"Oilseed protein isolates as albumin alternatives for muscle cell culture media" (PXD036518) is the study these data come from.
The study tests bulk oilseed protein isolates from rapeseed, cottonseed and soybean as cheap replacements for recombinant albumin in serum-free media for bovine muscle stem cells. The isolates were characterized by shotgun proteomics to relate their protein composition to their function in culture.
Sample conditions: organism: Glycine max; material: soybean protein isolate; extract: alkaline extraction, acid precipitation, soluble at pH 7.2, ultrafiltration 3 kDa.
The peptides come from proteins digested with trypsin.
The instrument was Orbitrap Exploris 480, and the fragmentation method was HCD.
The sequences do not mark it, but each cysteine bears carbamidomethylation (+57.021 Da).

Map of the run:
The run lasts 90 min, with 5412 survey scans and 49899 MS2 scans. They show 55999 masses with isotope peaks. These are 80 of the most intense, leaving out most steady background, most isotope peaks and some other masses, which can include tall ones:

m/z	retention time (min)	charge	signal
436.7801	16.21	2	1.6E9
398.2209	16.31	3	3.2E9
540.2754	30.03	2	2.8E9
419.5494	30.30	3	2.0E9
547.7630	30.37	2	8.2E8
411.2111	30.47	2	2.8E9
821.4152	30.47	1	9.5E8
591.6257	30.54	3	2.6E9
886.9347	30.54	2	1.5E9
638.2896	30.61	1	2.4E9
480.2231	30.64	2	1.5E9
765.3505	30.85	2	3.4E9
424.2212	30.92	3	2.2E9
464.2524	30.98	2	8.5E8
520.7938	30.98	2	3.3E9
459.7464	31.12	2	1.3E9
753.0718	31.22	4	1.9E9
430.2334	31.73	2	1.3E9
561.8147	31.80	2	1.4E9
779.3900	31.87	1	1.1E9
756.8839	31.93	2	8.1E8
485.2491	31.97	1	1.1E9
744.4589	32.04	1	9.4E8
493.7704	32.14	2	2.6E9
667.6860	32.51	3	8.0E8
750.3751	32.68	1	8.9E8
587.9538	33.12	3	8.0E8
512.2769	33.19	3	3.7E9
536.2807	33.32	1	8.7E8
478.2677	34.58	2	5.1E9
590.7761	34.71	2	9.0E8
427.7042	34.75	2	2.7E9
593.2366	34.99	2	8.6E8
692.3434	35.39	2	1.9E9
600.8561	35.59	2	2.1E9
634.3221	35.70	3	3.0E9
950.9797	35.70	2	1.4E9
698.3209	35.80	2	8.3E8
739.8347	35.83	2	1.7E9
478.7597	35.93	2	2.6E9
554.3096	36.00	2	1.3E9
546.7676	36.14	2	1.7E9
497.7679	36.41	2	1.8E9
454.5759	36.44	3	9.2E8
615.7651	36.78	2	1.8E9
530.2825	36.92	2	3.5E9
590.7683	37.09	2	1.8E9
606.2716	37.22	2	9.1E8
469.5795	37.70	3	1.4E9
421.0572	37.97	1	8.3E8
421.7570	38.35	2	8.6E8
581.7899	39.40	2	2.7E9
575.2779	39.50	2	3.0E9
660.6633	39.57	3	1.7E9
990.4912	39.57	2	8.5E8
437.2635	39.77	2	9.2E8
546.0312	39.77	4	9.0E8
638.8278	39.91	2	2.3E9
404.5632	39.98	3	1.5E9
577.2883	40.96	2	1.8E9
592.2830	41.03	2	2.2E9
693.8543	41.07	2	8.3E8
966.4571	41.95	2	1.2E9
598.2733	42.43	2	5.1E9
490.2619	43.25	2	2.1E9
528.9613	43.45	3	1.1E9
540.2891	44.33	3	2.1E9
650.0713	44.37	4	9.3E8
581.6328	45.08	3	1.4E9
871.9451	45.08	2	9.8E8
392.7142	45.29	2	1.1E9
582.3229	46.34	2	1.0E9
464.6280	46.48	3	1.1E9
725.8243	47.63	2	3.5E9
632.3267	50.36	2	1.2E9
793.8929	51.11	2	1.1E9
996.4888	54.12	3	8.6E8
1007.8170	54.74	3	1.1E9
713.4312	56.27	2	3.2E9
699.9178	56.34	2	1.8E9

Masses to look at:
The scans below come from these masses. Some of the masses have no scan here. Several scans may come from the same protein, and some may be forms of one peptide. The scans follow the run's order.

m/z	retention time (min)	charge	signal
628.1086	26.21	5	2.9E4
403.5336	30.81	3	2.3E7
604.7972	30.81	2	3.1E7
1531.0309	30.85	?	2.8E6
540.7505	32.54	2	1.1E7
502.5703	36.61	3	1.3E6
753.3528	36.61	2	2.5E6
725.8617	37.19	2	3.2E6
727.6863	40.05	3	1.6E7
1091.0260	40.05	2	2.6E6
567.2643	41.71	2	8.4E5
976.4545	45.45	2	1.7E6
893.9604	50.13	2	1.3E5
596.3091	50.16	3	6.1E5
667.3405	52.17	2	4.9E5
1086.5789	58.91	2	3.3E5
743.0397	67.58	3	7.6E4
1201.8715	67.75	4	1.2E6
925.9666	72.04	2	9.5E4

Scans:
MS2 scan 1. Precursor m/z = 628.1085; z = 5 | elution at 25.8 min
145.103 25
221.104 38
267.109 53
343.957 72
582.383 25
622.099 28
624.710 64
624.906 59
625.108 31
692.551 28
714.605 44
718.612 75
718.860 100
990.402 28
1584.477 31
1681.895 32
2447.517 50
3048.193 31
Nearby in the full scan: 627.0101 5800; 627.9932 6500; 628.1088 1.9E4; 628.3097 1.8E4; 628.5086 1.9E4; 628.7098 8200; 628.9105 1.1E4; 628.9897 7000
Best hit: none found

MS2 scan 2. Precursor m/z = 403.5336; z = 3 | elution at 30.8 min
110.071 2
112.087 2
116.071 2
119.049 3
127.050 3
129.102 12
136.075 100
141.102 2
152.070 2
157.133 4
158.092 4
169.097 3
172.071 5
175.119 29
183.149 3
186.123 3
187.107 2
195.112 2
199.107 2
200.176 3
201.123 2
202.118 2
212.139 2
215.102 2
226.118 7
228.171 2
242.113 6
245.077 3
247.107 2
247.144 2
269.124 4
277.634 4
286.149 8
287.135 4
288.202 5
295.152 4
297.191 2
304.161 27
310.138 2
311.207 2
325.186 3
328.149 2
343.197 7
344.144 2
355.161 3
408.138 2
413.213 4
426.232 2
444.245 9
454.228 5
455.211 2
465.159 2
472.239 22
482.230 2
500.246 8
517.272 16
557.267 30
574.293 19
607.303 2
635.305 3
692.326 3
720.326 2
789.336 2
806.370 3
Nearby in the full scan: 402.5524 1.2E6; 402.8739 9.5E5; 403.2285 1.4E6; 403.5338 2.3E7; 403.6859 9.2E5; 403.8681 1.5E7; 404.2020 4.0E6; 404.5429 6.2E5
Best hit: KVDEYGNVER, probability 0.99
Fragment matches:
110.071 2 ?
112.087 2 imm R-NH3
116.071 2 ?
119.049 3 ?
127.050 3 ?
129.102 12 ?
136.075 100 imm Y
141.102 2 ?
152.070 2 ?
157.133 4 ?
158.092 4 y1-NH3+
169.097 3 ?
172.071 5 int. GN
175.119 29 y1+
183.149 3 ?
186.123 3 ?
187.107 2 int. VD-CO
195.112 2 ?
199.107 2 ?
200.176 3 a2+
201.123 2 ?
202.118 2 y3++
212.139 2 ?
215.102 2 int. VD
226.118 7 ?
228.171 2 b2+
242.113 6 ?
245.077 3 int. DE
247.107 2 ?
247.144 2 ?
269.124 4 ?
277.634 4 ?
286.149 8 y2-H2O+
287.135 4 y2-NH3+
288.202 5 ?
295.152 4 ?
297.191 2 ?
304.161 27 y2+
310.138 2 ?
311.207 2 ?
325.186 3 b3-H2O+
328.149 2 ?
343.197 7 b3+
344.144 2 int. VDE
355.161 3 ?
408.138 2 int. DEY
413.213 4 ?
426.232 2 ?
444.245 9 a4+
454.228 5 b4-H2O+
455.211 2 b4-NH3+
465.159 2 int. DEYG
472.239 22 b4+
482.230 2 ?
500.246 8 y4-NH3+
517.272 16 y4+
557.267 30 y5-NH3+
574.293 19 y5+
607.303 2 a5+
635.305 3 b5+
692.326 3 b6+
720.326 2 y6-NH3+
789.336 2 b7-NH3+
806.370 3 b7+

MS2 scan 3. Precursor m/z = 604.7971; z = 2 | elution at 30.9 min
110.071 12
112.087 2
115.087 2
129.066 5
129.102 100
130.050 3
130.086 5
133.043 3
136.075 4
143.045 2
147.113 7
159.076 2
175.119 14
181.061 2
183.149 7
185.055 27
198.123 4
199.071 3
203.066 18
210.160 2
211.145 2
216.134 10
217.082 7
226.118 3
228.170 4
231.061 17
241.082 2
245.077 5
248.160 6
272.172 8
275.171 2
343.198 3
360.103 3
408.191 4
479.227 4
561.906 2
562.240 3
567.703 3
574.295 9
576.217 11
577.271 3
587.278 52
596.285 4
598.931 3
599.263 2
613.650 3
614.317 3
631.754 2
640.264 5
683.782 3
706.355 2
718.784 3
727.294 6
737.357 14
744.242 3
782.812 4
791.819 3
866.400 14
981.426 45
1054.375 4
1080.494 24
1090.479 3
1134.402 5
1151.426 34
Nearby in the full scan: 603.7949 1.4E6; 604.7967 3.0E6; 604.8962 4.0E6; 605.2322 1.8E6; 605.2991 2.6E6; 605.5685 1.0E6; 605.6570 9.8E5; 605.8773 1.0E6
Same neutral mass as scan 2, at another charge and at about the same time. Recurring here: that scan's b2+, b3+, y1+ and y5+.
Best hit: KVDEYGNVER, probability 0.99
Fragment matches:
110.071 12 ?
112.087 2 imm R-NH3
115.087 2 ?
129.066 5 ?
129.102 100 ?
130.050 3 ?
130.086 5 ?
133.043 3 ?
136.075 4 imm Y
143.045 2 ?
147.113 7 ?
159.076 2 ?
175.119 14 y1+
181.061 2 ?
183.149 7 ?
185.055 27 ?
198.123 4 ?
199.071 3 ?
203.066 18 ?
210.160 2 b2-H2O+
211.145 2 b2-NH3+
216.134 10 ?
217.082 7 ?
226.118 3 ?
228.170 4 b2+
231.061 17 ?
241.082 2 ?
245.077 5 ?
248.160 6 ?
272.172 8 ?
275.171 2 ?
343.198 3 b3+
360.103 3 ?
408.191 4 ?
479.227 4 ?
561.906 2 ?
562.240 3 ?
567.703 3 ?
574.295 9 y5+
576.217 11 ?
577.271 3 ?
587.278 52 ?
596.285 4 prec-NH3++
598.931 3 ?
599.263 2 ?
613.650 3 ?
614.317 3 ?
631.754 2 ?
640.264 5 ?
683.782 3 ?
706.355 2 ?
718.784 3 ?
727.294 6 ?
737.357 14 y6+
744.242 3 ?
782.812 4 ?
791.819 3 ?
866.400 14 y7+
981.426 45 y8+
1054.375 4 ?
1080.494 24 y9+
1090.479 3 ?
1134.402 5 ?
1151.426 34 ?

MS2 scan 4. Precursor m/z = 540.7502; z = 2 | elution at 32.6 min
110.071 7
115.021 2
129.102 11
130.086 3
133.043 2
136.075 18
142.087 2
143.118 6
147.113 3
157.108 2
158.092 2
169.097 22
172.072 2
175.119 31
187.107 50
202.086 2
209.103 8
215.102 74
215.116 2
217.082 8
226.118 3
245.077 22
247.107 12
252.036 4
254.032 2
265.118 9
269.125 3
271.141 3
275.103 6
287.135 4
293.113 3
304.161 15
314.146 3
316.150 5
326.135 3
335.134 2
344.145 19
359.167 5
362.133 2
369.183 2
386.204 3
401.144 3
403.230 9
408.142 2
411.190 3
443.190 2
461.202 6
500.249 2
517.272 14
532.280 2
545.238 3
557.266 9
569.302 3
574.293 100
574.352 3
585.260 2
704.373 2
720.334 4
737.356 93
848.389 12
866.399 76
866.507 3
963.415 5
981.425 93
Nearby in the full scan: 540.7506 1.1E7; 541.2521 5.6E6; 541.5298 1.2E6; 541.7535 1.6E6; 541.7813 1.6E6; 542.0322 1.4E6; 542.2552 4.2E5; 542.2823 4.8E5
Against scan 2, the neutral mass is about 128.09 Da lighter. The peaks in common include that scan's y1+, y2+, y4+ and y5+. Moved by the same mass: that scan's b3+ to 215.102 (b2+ here), b4+ to 344.145 (b3+ here).
Best hit: VDEYGNVER, probability 0.99
Fragment matches:
110.071 7 ?
115.021 2 ?
129.102 11 ?
130.086 3 ?
133.043 2 ?
136.075 18 imm Y
142.087 2 ?
143.118 6 ?
147.113 3 ?
157.108 2 y1-H2O+
158.092 2 y1-NH3+
169.097 22 ?
172.072 2 int. GN
175.119 31 y1+
187.107 50 a2+
202.086 2 ?
209.103 8 ?
215.102 74 b2+
215.116 2 ?
217.082 8 int. DE-CO
226.118 3 ?
245.077 22 int. DE
247.107 12 ?
252.036 4 ?
254.032 2 ?
265.118 9 int. EY-CO
269.125 3 ?
271.141 3 int. GNV
275.103 6 int. EY-H2O
287.135 4 y2-NH3+
293.113 3 int. EY
304.161 15 y2+
314.146 3 ?
316.150 5 a3+
326.135 3 b3-H2O+
335.134 2 int. YGN
344.145 19 b3+
359.167 5 ?
362.133 2 ?
369.183 2 y6++
386.204 3 y3-NH3+
401.144 3 ?
403.230 9 y3+
408.142 2 int. DEY
411.190 3 ?
443.190 2 ?
461.202 6 ?
500.249 2 y4-NH3+
517.272 14 y4+
532.280 2 ?
545.238 3 ?
557.266 9 y5-NH3+
569.302 3 ?
574.293 100 y5+
574.352 3 ?
585.260 2 ?
704.373 2 ?
720.334 4 y6-NH3+
737.356 93 y6+
848.389 12 y7-H2O+
866.399 76 y7+
866.507 3 ?
963.415 5 y8-H2O+
981.425 93 y8+

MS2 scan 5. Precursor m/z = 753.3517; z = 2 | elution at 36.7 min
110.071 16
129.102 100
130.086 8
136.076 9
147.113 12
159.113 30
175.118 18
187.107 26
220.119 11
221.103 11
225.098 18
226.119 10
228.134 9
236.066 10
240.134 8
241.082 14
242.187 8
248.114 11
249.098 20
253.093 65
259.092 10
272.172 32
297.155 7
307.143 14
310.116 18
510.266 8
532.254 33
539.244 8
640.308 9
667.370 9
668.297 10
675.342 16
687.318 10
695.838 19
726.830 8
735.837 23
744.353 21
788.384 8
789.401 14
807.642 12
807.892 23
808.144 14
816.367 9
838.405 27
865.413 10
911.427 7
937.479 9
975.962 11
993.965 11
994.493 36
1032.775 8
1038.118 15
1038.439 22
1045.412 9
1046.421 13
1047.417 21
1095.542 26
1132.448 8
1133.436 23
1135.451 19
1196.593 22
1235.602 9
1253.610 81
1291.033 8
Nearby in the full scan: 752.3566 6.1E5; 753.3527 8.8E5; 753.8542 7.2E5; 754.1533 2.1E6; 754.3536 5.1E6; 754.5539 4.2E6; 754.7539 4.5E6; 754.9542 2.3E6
Best hit: DHGTTGVYGLNTDR, probability 0.99
Fragment matches:
110.071 16 imm H
129.102 100 ?
130.086 8 ?
136.076 9 imm Y
147.113 12 ?
159.113 30 ?
175.118 18 y1+
187.107 26 ?
220.119 11 ?
221.103 11 ?
225.098 18 a2+
226.119 10 ?
228.134 9 ?
236.066 10 ?
240.134 8 ?
241.082 14 ?
242.187 8 ?
248.114 11 ?
249.098 20 ?
253.093 65 b2+
259.092 10 ?
272.172 32 ?
297.155 7 ?
307.143 14 ?
310.116 18 b3+
510.266 8 ?
532.254 33 ?
539.244 8 ?
640.308 9 a7+
667.370 9 ?
668.297 10 b7+
675.342 16 y6+
687.318 10 ?
695.838 19 y13++
726.830 8 ?
735.837 23 ?
744.353 21 prec-H2O++
788.384 8 ?
789.401 14 ?
807.642 12 ?
807.892 23 ?
808.144 14 ?
816.367 9 ?
838.405 27 y7+
865.413 10 ?
911.427 7 ?
937.479 9 y8+
975.962 11 ?
993.965 11 ?
994.493 36 y9+
1032.775 8 ?
1038.118 15 ?
1038.439 22 ?
1045.412 9 ?
1046.421 13 ?
1047.417 21 ?
1095.542 26 y10+
1132.448 8 ?
1133.436 23 ?
1135.451 19 ?
1196.593 22 y11+
1235.602 9 y12-H2O+
1253.610 81 y12+
1291.033 8 ?

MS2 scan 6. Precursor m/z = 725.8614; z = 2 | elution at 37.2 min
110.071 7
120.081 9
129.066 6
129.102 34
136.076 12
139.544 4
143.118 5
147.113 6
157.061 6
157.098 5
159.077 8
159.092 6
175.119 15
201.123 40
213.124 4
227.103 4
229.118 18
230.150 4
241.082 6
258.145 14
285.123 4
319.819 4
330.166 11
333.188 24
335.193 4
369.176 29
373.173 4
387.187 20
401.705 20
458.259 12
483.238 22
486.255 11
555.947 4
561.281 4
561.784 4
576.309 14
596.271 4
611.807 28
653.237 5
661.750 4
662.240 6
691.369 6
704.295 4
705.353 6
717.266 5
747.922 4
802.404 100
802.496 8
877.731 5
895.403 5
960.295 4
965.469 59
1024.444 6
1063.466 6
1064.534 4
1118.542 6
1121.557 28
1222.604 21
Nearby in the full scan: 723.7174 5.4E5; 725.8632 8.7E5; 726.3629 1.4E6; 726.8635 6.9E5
Best hit: DITGVYPEKDTGR, probability 0.99
Fragment matches:
110.071 7 ?
120.081 9 ?
129.066 6 ?
129.102 34 int. GV-CO
136.076 12 imm Y
139.544 4 ?
143.118 5 ?
147.113 6 ?
157.061 6 ?
157.098 5 int. GV
159.077 8 int. TG
159.092 6 ?
175.119 15 y1+
201.123 40 a2+
213.124 4 ?
227.103 4 int. PE
229.118 18 b2+
230.150 4 int. EK-CO
241.082 6 ?
258.145 14 int. EK
285.123 4 ?
319.819 4 ?
330.166 11 b3+
333.188 24 y3+
335.193 4 ?
369.176 29 b4-H2O+
373.173 4 int. EKD
387.187 20 b4+
401.705 20 y7++
458.259 12 a5+
483.238 22 y8++
486.255 11 b5+
555.947 4 ?
561.281 4 y10++
561.784 4 y10++ M+1
576.309 14 y5+
596.271 4 ?
611.807 28 y11++
653.237 5 ?
661.750 4 ?
662.240 6 ?
691.369 6 ?
704.295 4 ?
705.353 6 y6+
717.266 5 ?
747.922 4 ?
802.404 100 y7+
802.496 8 ?
877.731 5 ?
895.403 5 ?
960.295 4 ?
965.469 59 y8+
1024.444 6 ?
1063.466 6 ?
1064.534 4 y9+
1118.542 6 b10+
1121.557 28 y10+
1222.604 21 y11+

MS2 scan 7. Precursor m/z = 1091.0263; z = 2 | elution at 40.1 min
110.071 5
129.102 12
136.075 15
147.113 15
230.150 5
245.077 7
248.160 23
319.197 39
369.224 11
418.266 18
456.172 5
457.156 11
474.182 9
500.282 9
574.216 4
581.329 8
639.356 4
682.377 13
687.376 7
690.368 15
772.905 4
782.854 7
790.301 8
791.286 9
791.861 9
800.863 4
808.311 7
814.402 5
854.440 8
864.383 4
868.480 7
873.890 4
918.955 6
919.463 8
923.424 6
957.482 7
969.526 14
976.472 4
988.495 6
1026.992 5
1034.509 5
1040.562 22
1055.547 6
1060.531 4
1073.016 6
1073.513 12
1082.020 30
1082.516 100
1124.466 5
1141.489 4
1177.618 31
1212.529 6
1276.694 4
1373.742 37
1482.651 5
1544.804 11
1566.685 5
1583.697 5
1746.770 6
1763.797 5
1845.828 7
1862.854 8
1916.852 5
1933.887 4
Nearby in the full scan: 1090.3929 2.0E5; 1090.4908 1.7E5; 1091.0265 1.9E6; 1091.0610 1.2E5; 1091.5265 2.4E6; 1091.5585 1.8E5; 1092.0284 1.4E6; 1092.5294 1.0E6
Best hit: QTDEYGNPVHATSVTYVATK, probability 0.99
Fragment matches:
110.071 5 imm H
129.102 12 y1-H2O+
136.075 15 imm Y
147.113 15 y1+
230.150 5 y2-H2O+
245.077 7 int. DE
248.160 23 y2+
319.197 39 y3+
369.224 11 ?
418.266 18 y4+
456.172 5 b4-H2O+
457.156 11 b4-NH3+
474.182 9 b4+
500.282 9 ?
574.216 4 ?
581.329 8 y5+
639.356 4 ?
682.377 13 y6+
687.376 7 y13++
690.368 15 ?
772.905 4 y15++
782.854 7 ?
790.301 8 b7-H2O+
791.286 9 b7-NH3+
791.861 9 b15-H2O++
800.863 4 b15++
808.311 7 b7+
814.402 5 ?
854.440 8 y16++
864.383 4 ?
868.480 7 y8+
873.890 4 b16-NH3++
918.955 6 y17++
919.463 8 y17++ M+1
923.424 6 b17-NH3++
957.482 7 ?
969.526 14 y9+
976.472 4 y18++
988.495 6 ?
1026.992 5 y19++
1034.509 5 ?
1040.562 22 y10+
1055.547 6 ?
1060.531 4 ?
1073.016 6 ?
1073.513 12 ?
1082.020 30 prec-H2O++
1082.516 100 prec-NH3++
1124.466 5 b10-NH3+
1141.489 4 b10+
1177.618 31 y11+
1212.529 6 b11+
1276.694 4 y12+
1373.742 37 y13+
1482.651 5 b14-NH3+
1544.804 11 y15+
1566.685 5 ?
1583.697 5 b15-NH3+
1746.770 6 b16-NH3+
1763.797 5 b16+
1845.828 7 b17-NH3+
1862.854 8 b17+
1916.852 5 b18-NH3+
1933.887 4 b18+

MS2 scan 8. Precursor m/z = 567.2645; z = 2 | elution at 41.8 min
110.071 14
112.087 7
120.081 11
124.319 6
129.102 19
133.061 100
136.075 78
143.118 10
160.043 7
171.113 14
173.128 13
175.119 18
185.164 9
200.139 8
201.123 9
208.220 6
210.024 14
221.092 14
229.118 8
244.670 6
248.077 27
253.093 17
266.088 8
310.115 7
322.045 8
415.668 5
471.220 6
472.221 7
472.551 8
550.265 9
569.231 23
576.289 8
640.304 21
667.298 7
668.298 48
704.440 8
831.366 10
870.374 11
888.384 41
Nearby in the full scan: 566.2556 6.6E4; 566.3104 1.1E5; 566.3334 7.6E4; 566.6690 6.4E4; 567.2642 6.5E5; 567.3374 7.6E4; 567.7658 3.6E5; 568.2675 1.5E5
Relative to scan 5, this peptide measures about 372.17 Da lighter. Shared peaks include that scan's b2+, b3+ and b7+.
Best hit: DHGTTGVYGLN, probability 0.99
Fragment matches:
110.071 14 imm H
112.087 7 ?
120.081 11 ?
124.319 6 ?
129.102 19 ?
133.061 100 y1+
136.075 78 imm Y
143.118 10 int. GL-CO
160.043 7 ?
171.113 14 int. GL
173.128 13 ?
175.119 18 ?
185.164 9 ?
200.139 8 ?
201.123 9 ?
208.220 6 ?
210.024 14 ?
221.092 14 int. YG
229.118 8 y2-NH3+
244.670 6 ?
248.077 27 ?
253.093 17 b2+
266.088 8 ?
310.115 7 b3+
322.045 8 ?
415.668 5 ?
471.220 6 ?
472.221 7 ?
472.551 8 ?
550.265 9 ?
569.231 23 b6+
576.289 8 ?
640.304 21 a7+
667.298 7 ?
668.298 48 b7+
704.440 8 ?
831.366 10 b8+
870.374 11 b9-H2O+
888.384 41 b9+

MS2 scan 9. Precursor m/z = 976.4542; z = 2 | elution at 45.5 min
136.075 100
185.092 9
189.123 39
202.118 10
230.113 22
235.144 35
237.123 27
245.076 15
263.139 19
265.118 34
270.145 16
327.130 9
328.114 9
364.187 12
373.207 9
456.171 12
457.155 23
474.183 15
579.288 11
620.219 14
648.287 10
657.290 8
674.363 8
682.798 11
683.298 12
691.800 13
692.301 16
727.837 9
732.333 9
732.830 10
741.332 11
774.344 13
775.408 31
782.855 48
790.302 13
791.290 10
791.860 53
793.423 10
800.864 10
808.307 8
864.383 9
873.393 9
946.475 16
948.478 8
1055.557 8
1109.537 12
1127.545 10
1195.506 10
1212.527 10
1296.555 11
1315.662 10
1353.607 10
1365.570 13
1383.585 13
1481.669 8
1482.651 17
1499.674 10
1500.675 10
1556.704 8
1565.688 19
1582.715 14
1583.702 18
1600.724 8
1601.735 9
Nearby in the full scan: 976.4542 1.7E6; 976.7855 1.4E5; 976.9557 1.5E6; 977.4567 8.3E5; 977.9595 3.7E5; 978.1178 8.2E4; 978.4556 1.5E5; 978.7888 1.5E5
Relative to scan 7, the neutral mass is about 229.14 Da lighter. Recurring here: that scan's b4+, b7+, b11+ and b15++. Shifted by that mass: scan 7's y4+ to 189.123 (y2+ here), y11+ to 948.478 (y9+ here), y15+ to 1315.662 (y13+ here).
Best hit: QTDEYGNPVHATSVTYVA, probability 0.99
Fragment matches:
136.075 100 imm Y
185.092 9 ?
189.123 39 y2+
202.118 10 a2+
230.113 22 b2+
235.144 35 int. YV-CO
237.123 27 int. TY-CO
245.076 15 int. DE
263.139 19 int. YV
265.118 34 int. TY
270.145 16 ?
327.130 9 b3-H2O+
328.114 9 b3-NH3+
364.187 12 int. VTY
373.207 9 ?
456.171 12 b4-H2O+
457.155 23 b4-NH3+
474.183 15 b4+
579.288 11 ?
620.219 14 b5-NH3+
648.287 10 b12-H2O++
657.290 8 b12++
674.363 8 ?
682.798 11 ?
683.298 12 ?
691.800 13 b13-H2O++
692.301 16 b13-H2O++ M+1
727.837 9 ?
732.333 9 ?
732.830 10 ?
741.332 11 b14-H2O++
774.344 13 ?
775.408 31 ?
782.855 48 ?
790.302 13 b7-H2O+
791.290 10 b7-NH3+
791.860 53 b15-H2O++
793.423 10 ?
800.864 10 b15++
808.307 8 b7+
864.383 9 ?
873.393 9 b16-H2O++
946.475 16 ?
948.478 8 y9+
1055.557 8 ?
1109.537 12 ?
1127.545 10 ?
1195.506 10 b11-NH3+
1212.527 10 b11+
1296.555 11 b12-NH3+
1315.662 10 y13+
1353.607 10 ?
1365.570 13 ?
1383.585 13 b13-NH3+
1481.669 8 b14-H2O+
1482.651 17 b14-NH3+
1499.674 10 b14+
1500.675 10 b14+ M+1
1556.704 8 ?
1565.688 19 ?
1582.715 14 b15-H2O+
1583.702 18 b15-NH3+
1600.724 8 b15+
1601.735 9 b15+ M+1

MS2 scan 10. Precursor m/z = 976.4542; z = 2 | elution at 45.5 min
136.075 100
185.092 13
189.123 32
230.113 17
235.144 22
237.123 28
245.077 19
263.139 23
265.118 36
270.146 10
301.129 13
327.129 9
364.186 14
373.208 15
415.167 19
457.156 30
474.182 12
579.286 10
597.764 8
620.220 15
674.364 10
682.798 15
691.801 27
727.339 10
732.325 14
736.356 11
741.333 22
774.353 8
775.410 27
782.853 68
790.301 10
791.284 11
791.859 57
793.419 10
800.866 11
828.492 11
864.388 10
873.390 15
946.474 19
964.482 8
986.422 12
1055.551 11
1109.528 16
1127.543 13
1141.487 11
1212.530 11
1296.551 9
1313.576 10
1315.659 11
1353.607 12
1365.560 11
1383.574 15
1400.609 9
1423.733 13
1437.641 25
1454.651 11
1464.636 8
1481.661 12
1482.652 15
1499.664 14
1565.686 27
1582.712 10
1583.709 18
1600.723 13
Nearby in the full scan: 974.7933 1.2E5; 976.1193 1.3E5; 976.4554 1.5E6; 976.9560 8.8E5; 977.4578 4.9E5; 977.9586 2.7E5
The same precursor as scan 9 and at about the same time. The peaks in common include that scan's b2+, b4+, b11+, b14+, b15+, b15++, y2+ and y13+.
Best hit: QTDEYGNPVHATSVTYVA, probability 0.99
Fragment matches:
136.075 100 imm Y
185.092 13 ?
189.123 32 y2+
230.113 17 b2+
235.144 22 int. YV-CO
237.123 28 int. TY-CO
245.077 19 int. DE
263.139 23 int. YV
265.118 36 int. TY
270.146 10 ?
301.129 13 ?
327.129 9 b3-H2O+
364.186 14 int. VTY
373.208 15 ?
415.167 19 ?
457.156 30 b4-NH3+
474.182 12 b4+
579.286 10 ?
597.764 8 b11-H2O++
620.220 15 b5-NH3+
674.364 10 ?
682.798 15 ?
691.801 27 b13-H2O++
727.339 10 ?
732.325 14 ?
736.356 11 ?
741.333 22 b14-H2O++
774.353 8 ?
775.410 27 ?
782.853 68 ?
790.301 10 b7-H2O+
791.284 11 b7-NH3+
791.859 57 b15-H2O++
793.419 10 ?
800.866 11 b15++
828.492 11 ?
864.388 10 ?
873.390 15 b16-H2O++
946.474 19 ?
964.482 8 ?
986.422 12 b9-H2O+
1055.551 11 ?
1109.528 16 ?
1127.543 13 ?
1141.487 11 b10+
1212.530 11 b11+
1296.551 9 b12-NH3+
1313.576 10 b12+
1315.659 11 y13+
1353.607 12 ?
1365.560 11 ?
1383.574 15 b13-NH3+
1400.609 9 b13+
1423.733 13 ?
1437.641 25 ?
1454.651 11 ?
1464.636 8 ?
1481.661 12 b14-H2O+
1482.652 15 b14-NH3+
1499.664 14 b14+
1565.686 27 ?
1582.712 10 b15-H2O+
1583.709 18 b15-NH3+
1600.723 13 b15+

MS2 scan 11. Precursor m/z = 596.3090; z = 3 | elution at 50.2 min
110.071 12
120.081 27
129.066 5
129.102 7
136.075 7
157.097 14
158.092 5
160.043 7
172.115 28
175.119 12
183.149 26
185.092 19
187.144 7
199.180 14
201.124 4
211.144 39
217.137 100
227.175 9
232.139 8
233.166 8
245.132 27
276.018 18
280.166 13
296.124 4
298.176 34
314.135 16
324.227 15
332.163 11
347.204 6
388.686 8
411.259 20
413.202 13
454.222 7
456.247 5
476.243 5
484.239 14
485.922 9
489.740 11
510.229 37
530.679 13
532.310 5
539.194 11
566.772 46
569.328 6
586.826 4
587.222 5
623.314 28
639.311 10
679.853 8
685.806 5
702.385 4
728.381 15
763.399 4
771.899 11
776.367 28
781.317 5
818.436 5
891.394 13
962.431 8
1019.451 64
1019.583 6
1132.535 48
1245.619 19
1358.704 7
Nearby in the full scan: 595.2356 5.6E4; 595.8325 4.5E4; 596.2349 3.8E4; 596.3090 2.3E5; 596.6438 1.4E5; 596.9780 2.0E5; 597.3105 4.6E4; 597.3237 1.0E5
Best hit: MLSPLILGADHYETAR, probability 0.99
Fragment matches:
110.071 12 imm H
120.081 27 ?
129.066 5 int. GA
129.102 7 ?
136.075 7 imm Y
157.097 14 int. SP-CO
158.092 5 y1-NH3+
160.043 7 ?
172.115 28 ?
175.119 12 y1+
183.149 26 int. PL-CO
185.092 19 int. SP
187.144 7 ?
199.180 14 int. LI-CO
201.124 4 int. LS
211.144 39 int. PL
217.137 100 a2+
227.175 9 int. LI
232.139 8 ?
233.166 8 ?
245.132 27 b2+
276.018 18 ?
280.166 13 int. LSP-H2O
296.124 4 ?
298.176 34 int. LSP
314.135 16 ?
324.227 15 int. PLI
332.163 11 b3+
347.204 6 y3+
388.686 8 y6++
411.259 20 int. LSPL
413.202 13 ?
454.222 7 ?
456.247 5 ?
476.243 5 y4+
484.239 14 ?
485.922 9 y13+++
489.740 11 ?
510.229 37 y9++
530.679 13 ?
532.310 5 ?
539.194 11 ?
566.772 46 y10++
569.328 6 ?
586.826 4 ?
587.222 5 ?
623.314 28 y11++
639.311 10 y5+
679.853 8 y12++
685.806 5 ?
702.385 4 ?
728.381 15 y13++
763.399 4 ?
771.899 11 y14++
776.367 28 y6+
781.317 5 ?
818.436 5 ?
891.394 13 y7+
962.431 8 y8+
1019.451 64 y9+
1019.583 6 ?
1132.535 48 y10+
1245.619 19 y11+
1358.704 7 y12+

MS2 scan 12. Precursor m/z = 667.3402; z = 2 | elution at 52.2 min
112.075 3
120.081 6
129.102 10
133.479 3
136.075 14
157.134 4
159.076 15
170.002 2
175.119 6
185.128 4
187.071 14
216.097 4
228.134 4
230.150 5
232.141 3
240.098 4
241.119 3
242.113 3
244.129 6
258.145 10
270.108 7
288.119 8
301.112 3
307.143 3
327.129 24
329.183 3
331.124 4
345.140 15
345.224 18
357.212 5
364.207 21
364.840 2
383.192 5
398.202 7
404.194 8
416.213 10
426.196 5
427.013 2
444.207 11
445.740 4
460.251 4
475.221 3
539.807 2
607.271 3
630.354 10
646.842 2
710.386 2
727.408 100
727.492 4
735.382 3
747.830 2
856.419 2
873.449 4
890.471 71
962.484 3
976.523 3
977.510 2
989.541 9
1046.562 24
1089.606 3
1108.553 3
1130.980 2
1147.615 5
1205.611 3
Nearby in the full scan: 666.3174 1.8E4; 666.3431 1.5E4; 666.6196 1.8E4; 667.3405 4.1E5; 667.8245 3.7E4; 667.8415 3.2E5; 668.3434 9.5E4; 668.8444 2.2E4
Best hit: DATGVYPGIDIGR, probability 0.99
Fragment matches:
112.075 3 ?
120.081 6 ?
129.102 10 ?
133.479 3 ?
136.075 14 imm Y
157.134 4 ?
159.076 15 a2+
170.002 2 ?
175.119 6 y1+
185.128 4 ?
187.071 14 b2+
216.097 4 ?
228.134 4 ?
230.150 5 ?
232.141 3 y2+
240.098 4 ?
241.119 3 ?
242.113 3 ?
244.129 6 ?
258.145 10 int. TGV
270.108 7 b3-H2O+
288.119 8 b3+
301.112 3 ?
307.143 3 ?
327.129 24 b4-H2O+
329.183 3 int. ATGV
331.124 4 ?
345.140 15 b4+
345.224 18 y3+
357.212 5 ?
364.207 21 y7++
364.840 2 ?
383.192 5 int. PGID
398.202 7 ?
404.194 8 ?
416.213 10 a5+
426.196 5 b5-H2O+
427.013 2 ?
444.207 11 b5+
445.740 4 y8++
460.251 4 y4+
475.221 3 ?
539.807 2 ?
607.271 3 b6+
630.354 10 y6+
646.842 2 ?
710.386 2 y7-NH3+
727.408 100 y7+
727.492 4 ?
735.382 3 ?
747.830 2 ?
856.419 2 b9-H2O+
873.449 4 y8-NH3+
890.471 71 y8+
962.484 3 ?
976.523 3 ?
977.510 2 ?
989.541 9 y9+
1046.562 24 y10+
1089.606 3 ?
1108.553 3 ?
1130.980 2 ?
1147.615 5 y11+
1205.611 3 ?

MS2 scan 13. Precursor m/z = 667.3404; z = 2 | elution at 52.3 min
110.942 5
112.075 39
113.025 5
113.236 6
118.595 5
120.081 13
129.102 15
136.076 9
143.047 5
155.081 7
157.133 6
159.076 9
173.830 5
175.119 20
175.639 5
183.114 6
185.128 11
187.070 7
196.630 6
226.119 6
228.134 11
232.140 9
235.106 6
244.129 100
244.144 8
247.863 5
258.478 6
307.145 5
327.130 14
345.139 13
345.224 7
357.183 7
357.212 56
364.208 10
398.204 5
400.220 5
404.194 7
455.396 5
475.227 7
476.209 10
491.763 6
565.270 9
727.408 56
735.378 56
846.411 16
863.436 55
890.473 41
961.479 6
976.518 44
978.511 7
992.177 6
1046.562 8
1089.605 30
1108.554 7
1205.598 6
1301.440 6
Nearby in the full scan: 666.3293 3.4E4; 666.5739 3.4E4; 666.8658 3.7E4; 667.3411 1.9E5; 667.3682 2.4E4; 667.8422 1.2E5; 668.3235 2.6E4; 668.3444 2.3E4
The same precursor as scan 12 and at about the same time. The peaks in common include that scan's b4+, y1+, y2+, y3+, y7+, y7++, y8+ and y10+.
Best hit: DATGVYPGIDIGR, probability 0.99
Fragment matches:
110.942 5 ?
112.075 39 ?
113.025 5 ?
113.236 6 ?
118.595 5 ?
120.081 13 ?
129.102 15 ?
136.076 9 imm Y
143.047 5 ?
155.081 7 ?
157.133 6 ?
159.076 9 a2+
173.830 5 ?
175.119 20 y1+
175.639 5 ?
183.114 6 ?
185.128 11 ?
187.070 7 b2+
196.630 6 ?
226.119 6 ?
228.134 11 ?
232.140 9 y2+
235.106 6 ?
244.129 100 ?
244.144 8 ?
247.863 5 ?
258.478 6 ?
307.145 5 ?
327.130 14 b4-H2O+
345.139 13 b4+
345.224 7 y3+
357.183 7 ?
357.212 56 ?
364.208 10 y7++
398.204 5 ?
400.220 5 ?
404.194 7 ?
455.396 5 ?
475.227 7 ?
476.209 10 ?
491.763 6 ?
565.270 9 ?
727.408 56 y7+
735.378 56 ?
846.411 16 ?
863.436 55 ?
890.473 41 y8+
961.479 6 ?
976.518 44 ?
978.511 7 ?
992.177 6 ?
1046.562 8 y10+
1089.605 30 ?
1108.554 7 ?
1205.598 6 ?
1301.440 6 ?

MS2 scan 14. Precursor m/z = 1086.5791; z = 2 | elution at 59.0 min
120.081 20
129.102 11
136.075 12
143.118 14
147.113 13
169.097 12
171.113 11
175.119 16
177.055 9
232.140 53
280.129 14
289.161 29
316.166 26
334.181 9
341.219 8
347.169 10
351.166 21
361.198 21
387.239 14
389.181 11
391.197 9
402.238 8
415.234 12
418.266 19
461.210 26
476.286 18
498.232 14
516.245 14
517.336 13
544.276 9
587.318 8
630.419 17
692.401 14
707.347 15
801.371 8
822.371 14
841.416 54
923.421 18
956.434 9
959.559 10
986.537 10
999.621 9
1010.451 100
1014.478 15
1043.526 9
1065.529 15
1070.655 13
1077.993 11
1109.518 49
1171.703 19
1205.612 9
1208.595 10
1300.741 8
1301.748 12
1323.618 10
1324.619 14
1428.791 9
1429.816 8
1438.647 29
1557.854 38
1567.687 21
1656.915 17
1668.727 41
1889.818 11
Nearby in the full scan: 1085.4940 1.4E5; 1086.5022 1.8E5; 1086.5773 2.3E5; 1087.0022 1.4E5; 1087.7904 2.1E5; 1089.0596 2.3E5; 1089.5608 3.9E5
Best hit: EAPAFVEQETAQQILVTGIK, probability 0.98
Fragment matches:
120.081 20 imm F
129.102 11 y1-H2O+
136.075 12 ?
143.118 14 ?
147.113 13 y1+
169.097 12 ?
171.113 11 ?
175.119 16 ?
177.055 9 ?
232.140 53 ?
280.129 14 b3-H2O+
289.161 29 ?
316.166 26 int. PAF
334.181 9 ?
341.219 8 ?
347.169 10 ?
351.166 21 b4-H2O+
361.198 21 ?
387.239 14 ?
389.181 11 ?
391.197 9 ?
402.238 8 ?
415.234 12 int. PAFV
418.266 19 y4+
461.210 26 ?
476.286 18 ?
498.232 14 b5-H2O+
516.245 14 b5+
517.336 13 y5+
544.276 9 int. PAFVE
587.318 8 ?
630.419 17 y6+
692.401 14 ?
707.347 15 ?
801.371 8 ?
822.371 14 ?
841.416 54 ?
923.421 18 ?
956.434 9 ?
959.559 10 ?
986.537 10 y18++
999.621 9 y9+
1010.451 100 ?
1014.478 15 ?
1043.526 9 ?
1065.529 15 ?
1070.655 13 y10+
1077.993 11 ?
1109.518 49 ?
1171.703 19 y11+
1205.612 9 ?
1208.595 10 ?
1300.741 8 y12+
1301.748 12 y12+ M+1
1323.618 10 ?
1324.619 14 ?
1428.791 9 y13+
1429.816 8 ?
1438.647 29 ?
1557.854 38 y14+
1567.687 21 ?
1656.915 17 y15+
1668.727 41 ?
1889.818 11 ?

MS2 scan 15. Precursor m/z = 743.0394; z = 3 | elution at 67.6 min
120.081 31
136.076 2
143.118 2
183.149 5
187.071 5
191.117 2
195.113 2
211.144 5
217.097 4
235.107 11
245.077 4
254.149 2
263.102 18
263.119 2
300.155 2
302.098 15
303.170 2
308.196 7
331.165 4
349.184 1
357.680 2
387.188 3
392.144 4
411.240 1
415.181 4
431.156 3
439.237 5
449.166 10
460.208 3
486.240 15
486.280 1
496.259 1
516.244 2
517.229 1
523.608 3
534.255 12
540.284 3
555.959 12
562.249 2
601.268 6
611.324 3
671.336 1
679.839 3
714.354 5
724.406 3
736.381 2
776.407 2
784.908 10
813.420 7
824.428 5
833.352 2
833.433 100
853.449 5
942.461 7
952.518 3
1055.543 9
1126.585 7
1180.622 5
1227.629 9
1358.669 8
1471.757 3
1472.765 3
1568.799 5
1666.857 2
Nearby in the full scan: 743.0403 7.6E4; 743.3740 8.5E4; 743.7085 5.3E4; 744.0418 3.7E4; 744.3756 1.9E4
Best hit: FDEGLPPIMTALEVLDHSSR, probability 0.99
Fragment matches:
120.081 31 imm F
136.076 2 ?
143.118 2 ?
183.149 5 int. LP-CO
187.071 5 int. EG
191.117 2 ?
195.113 2 int. PP
211.144 5 int. LP
217.097 4 ?
235.107 11 a2+
245.077 4 int. DE
254.149 2 ?
263.102 18 b2+
263.119 2 ?
300.155 2 int. EGL
302.098 15 int. DEG
303.170 2 ?
308.196 7 int. LPP
331.165 4 ?
349.184 1 y3+
357.680 2 y6++
387.188 3 ?
392.144 4 b3+
411.240 1 ?
415.181 4 int. DEGL
431.156 3 b4-H2O+
439.237 5 int. PPIM
449.166 10 b4+
460.208 3 ?
486.240 15 y4+
486.280 1 ?
496.259 1 ?
516.244 2 ?
517.229 1 ?
523.608 3 ?
534.255 12 a5+
540.284 3 int. PPIMT
555.959 12 ?
562.249 2 b5+
601.268 6 y5+
611.324 3 int. PPIMTA
671.336 1 ?
679.839 3 y12++
714.354 5 y6+
724.406 3 ?
736.381 2 y13++
776.407 2 ?
784.908 10 y14++
813.420 7 y7+
824.428 5 y15-H2O++
833.352 2 ?
833.433 100 y15++
853.449 5 ?
942.461 7 y8+
952.518 3 ?
1055.543 9 y9+
1126.585 7 y10+
1180.622 5 ?
1227.629 9 y11+
1358.669 8 y12+
1471.757 3 y13+
1472.765 3 y13+ M+1
1568.799 5 y14+
1666.857 2 ?

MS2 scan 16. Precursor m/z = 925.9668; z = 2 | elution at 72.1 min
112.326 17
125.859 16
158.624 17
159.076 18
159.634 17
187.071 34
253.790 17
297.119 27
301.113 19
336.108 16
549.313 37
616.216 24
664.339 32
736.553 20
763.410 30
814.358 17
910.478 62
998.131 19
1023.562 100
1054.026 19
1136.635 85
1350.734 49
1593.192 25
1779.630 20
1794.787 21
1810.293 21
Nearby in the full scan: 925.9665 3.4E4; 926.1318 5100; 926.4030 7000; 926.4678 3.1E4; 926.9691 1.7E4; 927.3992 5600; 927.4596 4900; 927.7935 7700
Best hit: DAEGQDVLLFVDNIFR, probability 0.99
Fragment matches:
112.326 17 ?
125.859 16 ?
158.624 17 ?
159.076 18 a2+
159.634 17 ?
187.071 34 b2+
253.790 17 ?
297.119 27 ?
301.113 19 int. GQD
336.108 16 ?
549.313 37 y4+
616.216 24 b6+
664.339 32 y5+
736.553 20 ?
763.410 30 y6+
814.358 17 ?
910.478 62 y7+
998.131 19 ?
1023.562 100 y8+
1054.026 19 ?
1136.635 85 y9+
1350.734 49 y11+
1593.192 25 ?
1779.630 20 ?
1794.787 21 ?
1810.293 21 ?

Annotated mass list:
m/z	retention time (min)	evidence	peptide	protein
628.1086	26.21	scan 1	unassigned	-
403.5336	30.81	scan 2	KVDEYGNVER	LEA-2-D11
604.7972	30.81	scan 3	KVDEYGNVER	LEA-2-D11
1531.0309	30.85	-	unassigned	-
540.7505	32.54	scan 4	VDEYGNVER	LEA-2-D11
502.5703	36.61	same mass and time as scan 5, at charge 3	DHGTTGVYGLNTDR	LEA-2-D11
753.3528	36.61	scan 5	DHGTTGVYGLNTDR	LEA-2-D11
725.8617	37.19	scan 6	DITGVYPEKDTGR	LEA-2-D11
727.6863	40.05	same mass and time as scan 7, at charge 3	QTDEYGNPVHATSVTYVATK	LEA-2-D11
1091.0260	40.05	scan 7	QTDEYGNPVHATSVTYVATK	LEA-2-D11
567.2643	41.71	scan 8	DHGTTGVYGLN	LEA-2-D11
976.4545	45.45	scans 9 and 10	QTDEYGNPVHATSVTYVA	LEA-2-D11
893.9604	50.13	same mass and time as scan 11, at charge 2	MLSPLILGADHYETAR	ATP synthase subunit beta (A0A0R4J4C8)
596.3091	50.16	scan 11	MLSPLILGADHYETAR	ATP synthase subunit beta (A0A0R4J4C8)
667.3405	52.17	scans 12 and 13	DATGVYPGIDIGR	LEA-2-D11
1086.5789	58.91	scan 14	EAPAFVEQETAQQILVTGIK	ATP synthase subunit beta (A0A0R4J4C8)
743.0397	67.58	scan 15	FDEGLPPIMTALEVLDHSSR	ATP synthase subunit beta (A0A0R4J4C8)
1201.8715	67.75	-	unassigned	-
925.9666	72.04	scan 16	DAEGQDVLLFVDNIFR	ATP synthase subunit beta (A0A0R4J4C8)

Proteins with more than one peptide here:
- Scans 2, 3, 4, 5, 6, 7, 8, 9, 10, 12 and 13: 8 peptides of Dehydrin (LEA-2-D11, A1KR24). These scans cover residues 14-43, 57-69 and 85-111 of its 242 residues.
- Scans 11, 14, 15 and 16: 4 peptides of ATP synthase subunit beta (LOC100797948, A0A0R4J4C8). These scans cover residues 102-121, 196-215, 324-339 and 436-451 of its 559 residues.